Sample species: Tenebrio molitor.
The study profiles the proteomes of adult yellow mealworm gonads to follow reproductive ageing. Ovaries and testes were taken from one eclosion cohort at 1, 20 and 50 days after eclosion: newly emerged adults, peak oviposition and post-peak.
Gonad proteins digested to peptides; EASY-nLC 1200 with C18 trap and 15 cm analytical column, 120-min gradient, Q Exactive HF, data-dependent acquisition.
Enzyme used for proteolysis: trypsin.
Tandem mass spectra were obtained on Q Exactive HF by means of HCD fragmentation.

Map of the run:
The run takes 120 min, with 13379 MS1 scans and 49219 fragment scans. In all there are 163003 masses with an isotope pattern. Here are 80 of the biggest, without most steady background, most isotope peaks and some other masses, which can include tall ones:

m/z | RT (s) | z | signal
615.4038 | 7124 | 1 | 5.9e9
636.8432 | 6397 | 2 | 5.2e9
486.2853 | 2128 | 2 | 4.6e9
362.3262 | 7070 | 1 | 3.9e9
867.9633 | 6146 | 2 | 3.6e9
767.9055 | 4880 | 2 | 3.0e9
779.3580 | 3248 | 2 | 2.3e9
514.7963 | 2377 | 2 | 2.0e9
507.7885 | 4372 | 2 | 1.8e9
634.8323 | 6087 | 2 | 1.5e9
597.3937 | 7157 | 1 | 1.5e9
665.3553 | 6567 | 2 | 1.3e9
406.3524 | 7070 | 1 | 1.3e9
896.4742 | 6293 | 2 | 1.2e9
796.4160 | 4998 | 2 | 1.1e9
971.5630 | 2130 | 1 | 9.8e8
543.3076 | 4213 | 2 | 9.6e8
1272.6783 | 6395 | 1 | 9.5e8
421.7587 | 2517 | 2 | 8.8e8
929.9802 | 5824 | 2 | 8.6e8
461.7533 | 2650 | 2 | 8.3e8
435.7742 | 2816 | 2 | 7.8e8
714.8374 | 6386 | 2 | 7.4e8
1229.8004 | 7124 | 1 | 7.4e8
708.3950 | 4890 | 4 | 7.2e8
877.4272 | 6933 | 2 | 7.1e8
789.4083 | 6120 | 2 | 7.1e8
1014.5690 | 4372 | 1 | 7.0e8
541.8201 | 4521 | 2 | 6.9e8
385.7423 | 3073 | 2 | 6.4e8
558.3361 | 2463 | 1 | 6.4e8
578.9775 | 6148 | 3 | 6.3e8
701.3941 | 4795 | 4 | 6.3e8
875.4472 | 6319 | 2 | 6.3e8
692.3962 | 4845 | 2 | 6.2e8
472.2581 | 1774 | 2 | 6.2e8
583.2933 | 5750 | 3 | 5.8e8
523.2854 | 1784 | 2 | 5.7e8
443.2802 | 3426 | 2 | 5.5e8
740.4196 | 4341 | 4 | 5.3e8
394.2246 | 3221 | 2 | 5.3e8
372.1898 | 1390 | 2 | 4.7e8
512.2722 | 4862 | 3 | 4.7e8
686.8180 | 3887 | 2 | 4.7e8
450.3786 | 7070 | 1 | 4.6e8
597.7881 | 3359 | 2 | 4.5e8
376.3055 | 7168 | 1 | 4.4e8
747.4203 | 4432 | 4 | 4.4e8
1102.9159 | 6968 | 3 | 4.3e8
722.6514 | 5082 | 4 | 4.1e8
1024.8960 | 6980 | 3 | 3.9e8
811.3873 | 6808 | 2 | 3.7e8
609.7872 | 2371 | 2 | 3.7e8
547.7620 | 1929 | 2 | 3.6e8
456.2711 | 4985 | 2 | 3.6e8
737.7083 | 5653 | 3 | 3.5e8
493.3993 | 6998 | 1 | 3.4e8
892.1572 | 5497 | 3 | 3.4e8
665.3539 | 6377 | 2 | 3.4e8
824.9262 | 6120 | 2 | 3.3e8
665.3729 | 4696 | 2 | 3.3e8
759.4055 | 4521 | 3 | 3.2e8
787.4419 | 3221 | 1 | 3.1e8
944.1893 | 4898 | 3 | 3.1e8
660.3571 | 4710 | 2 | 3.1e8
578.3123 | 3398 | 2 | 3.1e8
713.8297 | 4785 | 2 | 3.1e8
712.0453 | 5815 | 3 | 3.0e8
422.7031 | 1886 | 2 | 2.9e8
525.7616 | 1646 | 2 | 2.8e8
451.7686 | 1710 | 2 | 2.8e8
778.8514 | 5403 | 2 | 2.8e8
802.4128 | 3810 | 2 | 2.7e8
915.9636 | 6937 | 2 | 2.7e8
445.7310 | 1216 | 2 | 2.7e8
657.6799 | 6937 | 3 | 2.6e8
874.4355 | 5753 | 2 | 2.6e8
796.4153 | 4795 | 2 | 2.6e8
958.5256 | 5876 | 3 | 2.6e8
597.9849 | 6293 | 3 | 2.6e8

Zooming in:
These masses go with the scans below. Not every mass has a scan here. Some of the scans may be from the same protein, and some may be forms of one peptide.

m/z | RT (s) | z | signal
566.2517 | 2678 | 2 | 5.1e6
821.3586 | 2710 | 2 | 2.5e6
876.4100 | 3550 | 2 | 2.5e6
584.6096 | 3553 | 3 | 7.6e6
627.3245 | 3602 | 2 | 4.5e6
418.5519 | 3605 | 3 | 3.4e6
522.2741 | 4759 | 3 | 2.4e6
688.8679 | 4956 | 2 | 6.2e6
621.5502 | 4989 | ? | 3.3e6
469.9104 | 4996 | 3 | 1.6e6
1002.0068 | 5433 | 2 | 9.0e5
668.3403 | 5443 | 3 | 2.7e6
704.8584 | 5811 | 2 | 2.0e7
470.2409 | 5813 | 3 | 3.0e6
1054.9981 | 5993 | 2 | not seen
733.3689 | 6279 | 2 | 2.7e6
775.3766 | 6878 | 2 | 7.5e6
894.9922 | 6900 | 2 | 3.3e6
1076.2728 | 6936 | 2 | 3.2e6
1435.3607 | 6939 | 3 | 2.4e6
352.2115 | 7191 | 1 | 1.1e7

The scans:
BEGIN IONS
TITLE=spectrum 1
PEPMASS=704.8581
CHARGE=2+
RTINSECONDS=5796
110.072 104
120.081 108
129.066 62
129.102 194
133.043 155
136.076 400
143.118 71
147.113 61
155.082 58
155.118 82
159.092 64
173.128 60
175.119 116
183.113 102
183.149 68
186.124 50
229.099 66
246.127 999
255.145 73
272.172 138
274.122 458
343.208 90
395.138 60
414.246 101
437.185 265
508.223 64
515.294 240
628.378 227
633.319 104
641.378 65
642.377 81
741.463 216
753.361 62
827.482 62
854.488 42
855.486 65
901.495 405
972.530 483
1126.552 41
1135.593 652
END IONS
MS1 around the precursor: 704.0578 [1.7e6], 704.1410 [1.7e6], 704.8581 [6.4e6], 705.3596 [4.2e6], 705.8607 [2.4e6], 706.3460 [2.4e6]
Sequences that fit:
1. C[Carbamidomethyl]LYAC[Carbamidomethyl]LLTAAPR (0.99)
Peak labels: 175.12 = y1 | 272.17 = y2 | 343.21 = y3 | 414.25 = y4 | 515.29 = y5 | 628.38 = y6 | 741.46 = y7 | 901.50 = y8 | 972.53 = y9 | 1135.59 = y10 | 274.12 = b2 | 437.19 = b3 | 508.22 = b4 | 255.15 = y2-NH3 | 133.04 = a1 | 246.13 = a2 | 395.14 = internal YAC[Carbamidomethyl] | 136.08 = Imm-Y

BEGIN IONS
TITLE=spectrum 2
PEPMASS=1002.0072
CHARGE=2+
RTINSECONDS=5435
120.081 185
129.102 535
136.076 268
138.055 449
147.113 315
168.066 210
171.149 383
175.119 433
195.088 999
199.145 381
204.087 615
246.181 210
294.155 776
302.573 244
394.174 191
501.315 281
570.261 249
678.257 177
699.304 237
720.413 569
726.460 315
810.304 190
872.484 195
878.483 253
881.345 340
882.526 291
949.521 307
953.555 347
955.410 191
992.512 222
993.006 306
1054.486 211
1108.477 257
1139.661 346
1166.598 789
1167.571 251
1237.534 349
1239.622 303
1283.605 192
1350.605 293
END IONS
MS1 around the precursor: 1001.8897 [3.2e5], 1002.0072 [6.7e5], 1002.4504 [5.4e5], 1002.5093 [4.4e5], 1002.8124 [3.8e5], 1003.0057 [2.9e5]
Sequences that fit:
1. GHVFEEQQVAGTPMFVVK (0.99)
Peak labels: 147.11 = y1 | 246.18 = y2 | 720.41 = y6 | 878.48 = y8 | 949.52 = y9 | 195.09 = b2 | 294.16 = b3 | 570.26 = b5 | 699.30 = b6 | 955.41 = b8 | 1054.49 = b9 | 1283.61 = b12 | 129.10 = y1-H2O | 993.01 = prec-H2O²⁺ | 120.08 = Imm-F

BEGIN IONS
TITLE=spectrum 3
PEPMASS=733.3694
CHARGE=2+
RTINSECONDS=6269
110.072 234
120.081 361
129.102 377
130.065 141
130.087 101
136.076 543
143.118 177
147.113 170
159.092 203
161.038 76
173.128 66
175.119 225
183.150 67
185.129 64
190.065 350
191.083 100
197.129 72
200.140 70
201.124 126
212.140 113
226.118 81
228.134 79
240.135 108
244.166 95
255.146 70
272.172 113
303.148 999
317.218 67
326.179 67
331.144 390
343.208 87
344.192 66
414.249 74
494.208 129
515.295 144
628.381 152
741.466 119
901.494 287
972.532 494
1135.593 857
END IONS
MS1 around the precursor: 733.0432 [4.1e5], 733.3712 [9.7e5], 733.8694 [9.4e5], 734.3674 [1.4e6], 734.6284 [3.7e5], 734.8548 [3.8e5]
Against scan 1, this peptide measures about 57.02 Da heavier. The peaks in common include that scan's y3, y4, y5, y6, y7, y8, y9 and y10. Moved by the same mass: that scan's b2 to 331.14, b3 to 494.21.
Sequences that fit:
1. [Carbamidomethyl]-C[Carbamidomethyl]LYAC[Carbamidomethyl]LLTAAPR (0.50)
Peak labels: 175.12 = y1 | 272.17 = y2 | 343.21 = y3 | 414.25 = y4 | 515.30 = y5 | 628.38 = y6 | 741.47 = y7 | 901.49 = y8 | 972.53 = y9 | 1135.59 = y10 | 331.14 = b2 | 494.21 = b3 | 255.15 = y2-NH3 | 326.18 = y3-NH3 | 190.07 = a1 | 303.15 = a2 | 240.14 = internal AAP | 136.08 = Imm-Y

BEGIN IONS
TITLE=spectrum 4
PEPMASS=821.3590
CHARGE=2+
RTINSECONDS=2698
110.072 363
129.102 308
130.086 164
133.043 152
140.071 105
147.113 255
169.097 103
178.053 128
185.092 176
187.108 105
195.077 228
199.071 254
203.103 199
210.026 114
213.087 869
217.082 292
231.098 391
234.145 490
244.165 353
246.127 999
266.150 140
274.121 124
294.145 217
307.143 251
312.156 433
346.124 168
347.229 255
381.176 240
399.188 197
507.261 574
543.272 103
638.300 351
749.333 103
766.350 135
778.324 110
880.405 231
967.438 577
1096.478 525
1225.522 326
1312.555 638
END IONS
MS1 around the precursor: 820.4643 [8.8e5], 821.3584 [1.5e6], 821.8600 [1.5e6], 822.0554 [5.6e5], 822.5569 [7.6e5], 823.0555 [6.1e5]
Sequences that fit:
1. ETVSEESNQMC[Carbamidomethyl]LSK (0.99)
Peak labels: 147.11 = y1 | 234.15 = y2 | 347.23 = y3 | 507.26 = y4 | 638.30 = y5 | 880.41 = y7 | 967.44 = y8 | 1096.48 = y9 | 1225.52 = y10 | 1312.56 = y11 | 231.10 = b2 | 129.10 = y1-H2O | 130.09 = y1-NH3 | 749.33 = y6-NH3 | 213.09 = b2-H2O | 312.16 = b3-H2O | 399.19 = b4-H2O | 203.10 = a2 | 169.10 = internal VS-H2O | 187.11 = internal VS | 199.07 = internal SE-H2O | 217.08 = internal SE | 246.13 = internal C[Carbamidomethyl]L-CO | 274.12 = internal C[Carbamidomethyl]L | 346.12 = internal SEE | 133.04 = Imm-C(cam)

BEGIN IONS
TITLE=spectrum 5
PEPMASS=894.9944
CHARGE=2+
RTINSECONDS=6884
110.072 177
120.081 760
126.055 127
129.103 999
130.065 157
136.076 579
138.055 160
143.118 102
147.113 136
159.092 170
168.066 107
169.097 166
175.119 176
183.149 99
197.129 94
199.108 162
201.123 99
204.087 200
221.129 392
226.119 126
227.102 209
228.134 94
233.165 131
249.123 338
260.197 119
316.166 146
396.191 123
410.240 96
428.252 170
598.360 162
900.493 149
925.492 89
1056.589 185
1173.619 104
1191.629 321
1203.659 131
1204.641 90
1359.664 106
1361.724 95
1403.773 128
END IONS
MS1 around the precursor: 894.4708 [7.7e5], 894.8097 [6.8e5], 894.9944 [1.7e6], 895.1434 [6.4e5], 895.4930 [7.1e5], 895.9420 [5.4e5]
Sequences that fit:
1. GLKEGLPDLSQYLDKL (0.60)
Peak labels: 260.20 = y2 | 1191.63 = y10 | 1361.72 = y12 | 428.25 = b4 | 598.36 = b6 | 1173.62 = y10-H2O | 410.24 = b4-H2O | 143.12 = a2 | 136.08 = Imm-Y

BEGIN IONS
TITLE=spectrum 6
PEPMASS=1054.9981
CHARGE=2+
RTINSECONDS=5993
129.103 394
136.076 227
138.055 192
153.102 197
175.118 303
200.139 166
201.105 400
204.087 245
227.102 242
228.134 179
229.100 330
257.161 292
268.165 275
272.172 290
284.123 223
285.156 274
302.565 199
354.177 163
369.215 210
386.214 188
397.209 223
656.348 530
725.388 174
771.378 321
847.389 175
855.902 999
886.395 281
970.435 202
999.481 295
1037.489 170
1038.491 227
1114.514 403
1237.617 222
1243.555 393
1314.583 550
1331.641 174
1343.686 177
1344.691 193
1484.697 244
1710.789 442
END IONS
Sequences that fit:
1. AVPMPEGLAEDIDDGNVNPR (0.99)
Peak labels: 175.12 = y1 | 272.17 = y2 | 386.21 = y3 | 656.35 = y6 | 771.38 = y7 | 886.40 = y8 | 999.48 = y9 | 1114.51 = y10 | 1243.56 = y11 | 1314.58 = y12 | 1484.70 = y14 | 1710.79 = y16 | 855.90 = y16²⁺ | 268.17 = b3 | 847.39 = y16-NH3²⁺ | 153.10 = b2-H2O | 201.11 = internal PM-CO | 227.10 = internal PE | 229.10 = internal PM | 284.12 = internal PEG | 397.21 = internal PEGL

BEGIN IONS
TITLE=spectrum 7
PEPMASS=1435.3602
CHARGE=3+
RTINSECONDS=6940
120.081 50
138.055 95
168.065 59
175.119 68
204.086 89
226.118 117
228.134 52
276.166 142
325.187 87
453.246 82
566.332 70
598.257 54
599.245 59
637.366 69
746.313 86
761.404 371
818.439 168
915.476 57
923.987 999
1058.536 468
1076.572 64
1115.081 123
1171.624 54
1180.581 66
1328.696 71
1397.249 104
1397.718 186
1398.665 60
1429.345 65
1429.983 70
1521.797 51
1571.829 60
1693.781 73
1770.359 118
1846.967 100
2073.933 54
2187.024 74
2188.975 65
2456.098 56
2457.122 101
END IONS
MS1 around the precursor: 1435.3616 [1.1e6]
Sequences that fit:
1. SNTGGQAFPQC[Carbamidomethyl]VFDHWQILPGDPLDTSTRPFTVVQETR picked at isotope +2 (0.90)
Peak labels: 175.12 = y1 | 276.17 = y2 | 1076.57 = y9 | 1521.80 = y13 | 761.40 = y13²⁺ | 1846.97 = y16 | 923.99 = y16²⁺ | 1058.54 = y19²⁺ | 1115.08 = y20²⁺ | 1171.62 = y21²⁺ | 1328.70 = y23²⁺ | 1770.36 = y30²⁺ | 2073.93 = b18 | 2187.02 = b19 | 2456.10 = b22 | 915.48 = y16-NH3²⁺ | 598.26 = b7-H2O | 599.25 = b7-NH3 | 746.31 = b8-NH3 | 226.12 = internal PQ | 228.13 = internal VQ | 120.08 = Imm-F

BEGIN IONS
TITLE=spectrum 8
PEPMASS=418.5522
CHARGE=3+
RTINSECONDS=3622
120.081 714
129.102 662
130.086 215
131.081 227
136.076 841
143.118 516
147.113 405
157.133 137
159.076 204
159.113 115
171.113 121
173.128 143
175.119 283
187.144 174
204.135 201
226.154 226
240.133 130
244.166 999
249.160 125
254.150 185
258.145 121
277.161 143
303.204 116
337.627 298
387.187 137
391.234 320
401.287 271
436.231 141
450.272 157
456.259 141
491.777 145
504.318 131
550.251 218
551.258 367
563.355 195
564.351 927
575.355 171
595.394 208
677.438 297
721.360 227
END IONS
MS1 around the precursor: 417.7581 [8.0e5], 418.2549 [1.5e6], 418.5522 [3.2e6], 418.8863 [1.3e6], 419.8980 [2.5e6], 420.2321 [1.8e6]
Sequences that fit:
1. KEEYEALFPK (0.99)
Peak labels: 147.11 = y1 | 244.17 = y2 | 391.23 = y3 | 504.32 = y4 | 575.36 = y5 | 258.15 = b2 | 387.19 = b3 | 550.25 = b4 | 129.10 = y1-H2O | 130.09 = y1-NH3 | 226.15 = y2-H2O | 240.13 = b2-H2O | 120.08 = Imm-F | 136.08 = Imm-Y

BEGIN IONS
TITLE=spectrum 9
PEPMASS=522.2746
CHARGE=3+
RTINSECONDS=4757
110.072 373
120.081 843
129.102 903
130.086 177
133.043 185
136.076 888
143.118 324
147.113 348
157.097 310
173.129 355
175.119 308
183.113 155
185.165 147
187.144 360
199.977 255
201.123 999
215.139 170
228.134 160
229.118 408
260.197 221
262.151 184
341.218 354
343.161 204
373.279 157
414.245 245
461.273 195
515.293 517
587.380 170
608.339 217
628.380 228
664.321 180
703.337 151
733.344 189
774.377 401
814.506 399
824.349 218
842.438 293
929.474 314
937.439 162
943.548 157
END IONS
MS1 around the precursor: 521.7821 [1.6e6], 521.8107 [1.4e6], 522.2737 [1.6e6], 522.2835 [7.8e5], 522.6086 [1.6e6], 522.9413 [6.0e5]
Compared with scan 1, the neutral mass is about 156.10 Da heavier. The peaks in common include that scan's y1, y4, y5 and y6. Shifted by that mass: scan 1's b4 to 664.32 (b5 here).
Sequences that fit:
1. RC[Carbamidomethyl]LYAC[Carbamidomethyl]LLTAAPR (0.99)
Peak labels: 175.12 = y1 | 414.25 = y4 | 515.29 = y5 | 628.38 = y6 | 664.32 = b5 | 824.35 = b6 | 937.44 = b7 | 133.04 = Imm-C(cam) | 136.08 = Imm-Y
Apparently also in the isolation window: VENIDVLLK, 2+, precursor 521.81. Ions: 147.11 = y1 | 229.12 = b2 | 260.20 = y2 | 343.16 = b3 | 373.28 = y3 | 587.38 = y5 | 814.51 = y7 | 943.55 = y8

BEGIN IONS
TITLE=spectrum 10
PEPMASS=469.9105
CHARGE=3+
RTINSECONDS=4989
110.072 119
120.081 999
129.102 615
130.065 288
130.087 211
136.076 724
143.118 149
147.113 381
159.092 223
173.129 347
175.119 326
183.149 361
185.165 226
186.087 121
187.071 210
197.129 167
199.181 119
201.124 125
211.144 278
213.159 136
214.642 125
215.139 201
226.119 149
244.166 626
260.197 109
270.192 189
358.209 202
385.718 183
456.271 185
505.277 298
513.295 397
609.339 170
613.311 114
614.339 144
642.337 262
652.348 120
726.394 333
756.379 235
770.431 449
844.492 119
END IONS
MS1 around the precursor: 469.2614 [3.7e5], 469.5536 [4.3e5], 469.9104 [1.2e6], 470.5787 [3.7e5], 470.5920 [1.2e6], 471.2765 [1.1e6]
Sequences that fit:
1. RLWGENFFNPK (0.99)
Peak labels: 147.11 = y1 | 244.17 = y2 | 358.21 = y3 | 505.28 = y4 | 652.35 = y5 | 270.19 = b2 | 456.27 = b3 | 513.30 = b4 | 642.34 = b5 | 756.38 = b6 | 129.10 = y1-H2O | 130.09 = y1-NH3 | 614.34 = a5 | 187.07 = internal GE | 120.08 = Imm-F | 159.09 = Imm-W

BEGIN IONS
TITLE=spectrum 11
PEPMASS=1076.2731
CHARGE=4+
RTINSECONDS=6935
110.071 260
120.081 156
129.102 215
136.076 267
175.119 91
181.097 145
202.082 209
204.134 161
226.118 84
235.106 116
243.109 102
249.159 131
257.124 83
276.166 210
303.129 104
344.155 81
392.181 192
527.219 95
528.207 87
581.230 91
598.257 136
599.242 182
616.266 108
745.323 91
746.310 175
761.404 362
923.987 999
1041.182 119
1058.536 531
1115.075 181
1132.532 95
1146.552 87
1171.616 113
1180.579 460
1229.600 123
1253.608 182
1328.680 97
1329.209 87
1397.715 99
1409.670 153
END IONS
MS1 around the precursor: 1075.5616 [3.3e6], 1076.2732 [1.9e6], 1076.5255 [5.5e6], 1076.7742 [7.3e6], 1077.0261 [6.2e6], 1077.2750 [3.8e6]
Sequences that fit:
1. SNTGGQAFPQC[Carbamidomethyl]VFDHWQILPGDPLDTSTRPFTVVQETR (0.90)
Peak labels: 175.12 = y1 | 276.17 = y2 | 761.40 = y13²⁺ | 923.99 = y16²⁺ | 1058.54 = y19²⁺ | 1115.08 = y20²⁺ | 1171.62 = y21²⁺ | 1328.68 = y23²⁺ | 1180.58 = y30³⁺ | 1229.60 = y31³⁺ | 202.08 = b2 | 303.13 = b3 | 616.27 = b7 | 527.22 = b6-H2O | 528.21 = b6-NH3 | 598.26 = b7-H2O | 599.24 = b7-NH3 | 745.32 = b8-H2O | 746.31 = b8-NH3 | 226.12 = internal PQ | 243.11 = internal GGQ | 257.12 = internal GQA | 344.16 = internal TGGQ | 110.07 = Imm-H | 120.08 = Imm-F

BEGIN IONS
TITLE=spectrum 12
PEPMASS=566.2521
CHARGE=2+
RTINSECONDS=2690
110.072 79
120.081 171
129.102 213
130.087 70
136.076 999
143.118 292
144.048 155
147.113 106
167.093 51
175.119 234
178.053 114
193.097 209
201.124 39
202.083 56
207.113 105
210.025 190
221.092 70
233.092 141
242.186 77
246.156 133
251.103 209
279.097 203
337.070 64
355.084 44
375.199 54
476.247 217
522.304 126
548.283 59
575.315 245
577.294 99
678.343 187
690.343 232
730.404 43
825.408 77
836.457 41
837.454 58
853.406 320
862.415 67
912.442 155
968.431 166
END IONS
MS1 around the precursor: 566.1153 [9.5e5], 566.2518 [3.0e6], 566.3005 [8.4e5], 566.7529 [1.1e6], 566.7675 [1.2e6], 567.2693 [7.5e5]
Sequences that fit:
1. YDYDVTEAR (0.99)
Peak labels: 175.12 = y1 | 246.16 = y2 | 375.20 = y3 | 476.25 = y4 | 575.32 = y5 | 690.34 = y6 | 853.41 = y7 | 968.43 = y8 | 279.10 = b2 | 251.10 = a2 | 201.12 = internal VT | 136.08 = Imm-Y
Apparently also in the isolation window: GYSFTTTAER, 2+, precursor 566.77. Ions: 221.09 = b2 | 577.29 = y5 | 678.34 = y6 | 825.41 = y7 | 912.44 = y8

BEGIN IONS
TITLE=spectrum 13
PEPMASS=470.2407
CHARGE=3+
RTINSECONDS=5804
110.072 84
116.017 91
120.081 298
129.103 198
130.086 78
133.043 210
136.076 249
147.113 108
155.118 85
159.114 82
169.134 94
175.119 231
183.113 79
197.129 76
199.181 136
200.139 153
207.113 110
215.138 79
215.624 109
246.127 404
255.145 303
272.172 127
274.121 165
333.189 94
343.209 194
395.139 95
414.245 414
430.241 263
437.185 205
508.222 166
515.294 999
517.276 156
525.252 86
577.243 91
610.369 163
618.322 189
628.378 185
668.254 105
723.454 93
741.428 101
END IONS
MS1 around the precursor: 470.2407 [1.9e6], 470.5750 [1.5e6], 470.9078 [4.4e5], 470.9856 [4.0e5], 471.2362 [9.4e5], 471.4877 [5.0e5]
The same neutral mass as scan 1, in a different charge state and at about the same time. The peaks in common include that scan's b3, b4, y1, y2, y3, y4, y5 and y6.
Sequences that fit:
1. C[Carbamidomethyl]LYAC[Carbamidomethyl]LLTAAPR (0.99)
Peak labels: 175.12 = y1 | 272.17 = y2 | 343.21 = y3 | 414.25 = y4 | 515.29 = y5 | 628.38 = y6 | 274.12 = b2 | 437.19 = b3 | 508.22 = b4 | 668.25 = b5 | 255.15 = y2-NH3 | 610.37 = y6-H2O | 723.45 = y7-H2O | 133.04 = a1 | 246.13 = a2 | 197.13 = internal LT-H2O | 215.14 = internal LT | 395.14 = internal YAC[Carbamidomethyl] | 136.08 = Imm-Y

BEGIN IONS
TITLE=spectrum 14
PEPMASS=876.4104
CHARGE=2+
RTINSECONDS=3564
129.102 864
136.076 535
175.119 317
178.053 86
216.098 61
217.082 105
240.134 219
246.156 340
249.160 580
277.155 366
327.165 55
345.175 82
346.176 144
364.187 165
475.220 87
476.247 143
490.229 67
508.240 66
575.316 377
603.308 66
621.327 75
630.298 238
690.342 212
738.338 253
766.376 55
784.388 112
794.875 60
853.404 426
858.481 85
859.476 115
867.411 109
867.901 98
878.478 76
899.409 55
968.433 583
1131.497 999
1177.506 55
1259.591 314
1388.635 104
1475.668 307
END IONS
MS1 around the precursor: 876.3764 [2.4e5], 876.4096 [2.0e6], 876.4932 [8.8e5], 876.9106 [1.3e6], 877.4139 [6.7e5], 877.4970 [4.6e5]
Relative to scan 12, this peptide measures about 620.32 Da heavier. Shared peaks include that scan's y1, y2, y4, y5, y6, y7 and y8. Shifted by that mass: that scan's b2 to 899.41 (b7 here).
Sequences that fit:
1. YLSEKYDYDVTEAR (0.99)
Peak labels: 175.12 = y1 | 246.16 = y2 | 476.25 = y4 | 575.32 = y5 | 690.34 = y6 | 853.40 = y7 | 968.43 = y8 | 1131.50 = y9 | 1259.59 = y10 | 630.30 = y10²⁺ | 1388.64 = y11 | 1475.67 = y12 | 738.34 = y12²⁺ | 794.88 = y13²⁺ | 277.16 = b2 | 364.19 = b3 | 621.33 = b5 | 784.39 = b6 | 899.41 = b7 | 1177.51 = b9 | 346.18 = b3-H2O | 475.22 = b4-H2O | 603.31 = b5-H2O | 766.38 = b6-H2O | 249.16 = a2 | 867.41 = prec-H2O²⁺ | 867.90 = prec-NH3²⁺ | 217.08 = internal SE | 327.17 = internal SEK-H2O | 345.18 = internal SEK | 508.24 = internal SEKY | 136.08 = Imm-Y

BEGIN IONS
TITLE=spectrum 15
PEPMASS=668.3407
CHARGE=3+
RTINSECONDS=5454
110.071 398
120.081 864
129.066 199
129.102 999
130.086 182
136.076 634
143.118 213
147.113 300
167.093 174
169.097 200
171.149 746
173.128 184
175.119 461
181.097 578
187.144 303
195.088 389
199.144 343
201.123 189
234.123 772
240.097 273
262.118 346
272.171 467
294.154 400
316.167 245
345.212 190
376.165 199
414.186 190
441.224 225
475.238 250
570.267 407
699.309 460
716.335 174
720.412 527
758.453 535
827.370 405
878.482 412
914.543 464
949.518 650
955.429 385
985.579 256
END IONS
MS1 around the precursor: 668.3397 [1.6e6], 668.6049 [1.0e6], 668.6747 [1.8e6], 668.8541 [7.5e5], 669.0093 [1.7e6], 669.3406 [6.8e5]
The same neutral mass as scan 2, in a different charge state and at about the same time. Shared peaks include scan 2's b3, b5, b6, b8, y1, y6, y8 and y9.
Sequences that fit:
1. GHVFEEQQVAGTPMFVVK (0.99)
Peak labels: 147.11 = y1 | 173.13 = y3²⁺ | 720.41 = y6 | 878.48 = y8 | 949.52 = y9 | 195.09 = b2 | 294.15 = b3 | 441.22 = b4 | 570.27 = b5 | 699.31 = b6 | 827.37 = b7 | 414.19 = b7²⁺ | 955.43 = b8 | 129.10 = y1-H2O | 130.09 = y1-NH3 | 167.09 = a2 | 129.07 = internal AG | 171.15 = internal VV-CO | 199.14 = internal VV | 475.24 = internal PMFV | 110.07 = Imm-H | 120.08 = Imm-F

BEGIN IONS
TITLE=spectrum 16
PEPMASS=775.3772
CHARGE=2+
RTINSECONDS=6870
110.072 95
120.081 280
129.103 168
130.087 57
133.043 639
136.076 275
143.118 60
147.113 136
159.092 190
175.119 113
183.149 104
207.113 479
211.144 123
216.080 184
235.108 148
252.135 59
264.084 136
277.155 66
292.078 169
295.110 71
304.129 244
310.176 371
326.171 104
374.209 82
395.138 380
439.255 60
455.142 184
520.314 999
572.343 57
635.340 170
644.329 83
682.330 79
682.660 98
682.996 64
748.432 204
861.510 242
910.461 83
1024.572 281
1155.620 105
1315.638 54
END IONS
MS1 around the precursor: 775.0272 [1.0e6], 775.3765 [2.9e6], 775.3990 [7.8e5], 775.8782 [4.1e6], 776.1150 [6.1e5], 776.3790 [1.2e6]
Sequences that fit:
1. SFC[Carbamidomethyl]MYILDPIYK (0.99)
Peak labels: 147.11 = y1 | 310.18 = y2 | 520.31 = y4 | 635.34 = y5 | 861.51 = y7 | 1024.57 = y8 | 1155.62 = y9 | 1315.64 = y10 | 235.11 = b2 | 395.14 = b3 | 129.10 = y1-H2O | 130.09 = y1-NH3 | 207.11 = a2 | 183.15 = internal PI-CO | 211.14 = internal PI | 264.08 = internal C[Carbamidomethyl]M-CO | 277.16 = internal YI | 292.08 = internal C[Carbamidomethyl]M | 295.11 = internal MY | 326.17 = internal LDP | 374.21 = internal PIY | 439.26 = internal ILDP | 455.14 = internal C[Carbamidomethyl]MY | 120.08 = Imm-F | 133.04 = Imm-C(cam) | 136.08 = Imm-Y

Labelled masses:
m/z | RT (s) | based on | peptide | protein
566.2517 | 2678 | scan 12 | YDYDVTEAR | Tr-type G domain-containing protein (A0A8J6HP27)
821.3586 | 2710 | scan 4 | ETVSEESNQMC[Carbamidomethyl]LSK | Tr-type G domain-containing protein (A0A8J6HP27)
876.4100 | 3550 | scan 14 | YLSEKYDYDVTEAR | Tr-type G domain-containing protein (A0A8J6HP27)
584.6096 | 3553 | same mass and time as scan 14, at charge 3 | YLSEKYDYDVTEAR | Tr-type G domain-containing protein (A0A8J6HP27)
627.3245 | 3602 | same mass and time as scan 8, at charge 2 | KEEYEALFPK | Tr-type G domain-containing protein (A0A8J6HP27)
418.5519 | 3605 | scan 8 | KEEYEALFPK | Tr-type G domain-containing protein (A0A8J6HP27)
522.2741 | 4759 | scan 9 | RC[Carbamidomethyl]LYAC[Carbamidomethyl]LLTAAPR | Tr-type G domain-containing protein (A0A8J6HP27)
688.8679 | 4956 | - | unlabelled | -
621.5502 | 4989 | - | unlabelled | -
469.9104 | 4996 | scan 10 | RLWGENFFNPK | Tr-type G domain-containing protein (A0A8J6HP27)
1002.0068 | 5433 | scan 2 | GHVFEEQQVAGTPMFVVK | Tr-type G domain-containing protein (A0A8J6HP27)
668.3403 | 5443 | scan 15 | GHVFEEQQVAGTPMFVVK | Tr-type G domain-containing protein (A0A8J6HP27)
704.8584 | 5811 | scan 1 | C[Carbamidomethyl]LYAC[Carbamidomethyl]LLTAAPR | Tr-type G domain-containing protein (A0A8J6HP27)
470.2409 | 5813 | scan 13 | C[Carbamidomethyl]LYAC[Carbamidomethyl]LLTAAPR | Tr-type G domain-containing protein (A0A8J6HP27)
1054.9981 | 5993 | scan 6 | AVPMPEGLAEDIDDGNVNPR | Tr-type G domain-containing protein (A0A8J6HP27)
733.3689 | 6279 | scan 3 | [Carbamidomethyl]-C[Carbamidomethyl]LYAC[Carbamidomethyl]LLTAAPR (uncertain) | Tr-type G domain-containing protein (A0A8J6HP27), if the peptide is right
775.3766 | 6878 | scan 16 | SFC[Carbamidomethyl]MYILDPIYK | Tr-type G domain-containing protein (A0A8J6HP27)
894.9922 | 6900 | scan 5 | GLKEGLPDLSQYLDKL (uncertain) | Tr-type G domain-containing protein (A0A8J6HP27), if the peptide is right
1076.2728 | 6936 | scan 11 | SNTGGQAFPQC[Carbamidomethyl]VFDHWQILPGDPLDTSTRPFTVVQETR | Tr-type G domain-containing protein (A0A8J6HP27)
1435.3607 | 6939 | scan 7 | SNTGGQAFPQC[Carbamidomethyl]VFDHWQILPGDPLDTSTRPFTVVQETR picked at isotope +2 | Tr-type G domain-containing protein (A0A8J6HP27)
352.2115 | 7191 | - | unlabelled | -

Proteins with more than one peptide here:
- Scans 1, 2, 4, 6, 7, 8, 9, 10, 11, 12, 13, 14, 15 and 16: 11 peptides of Tr-type G domain-containing protein (GEV33_005008, A0A8J6HP27). These scans cover residues 817-827, 842-853, 863-872, 1135-1148, 1160-1179, 1188-1201, 1281-1293, 1322-1339 and 1356-1393 of its 1412 residues. Scans 3 and 5 may belong here too.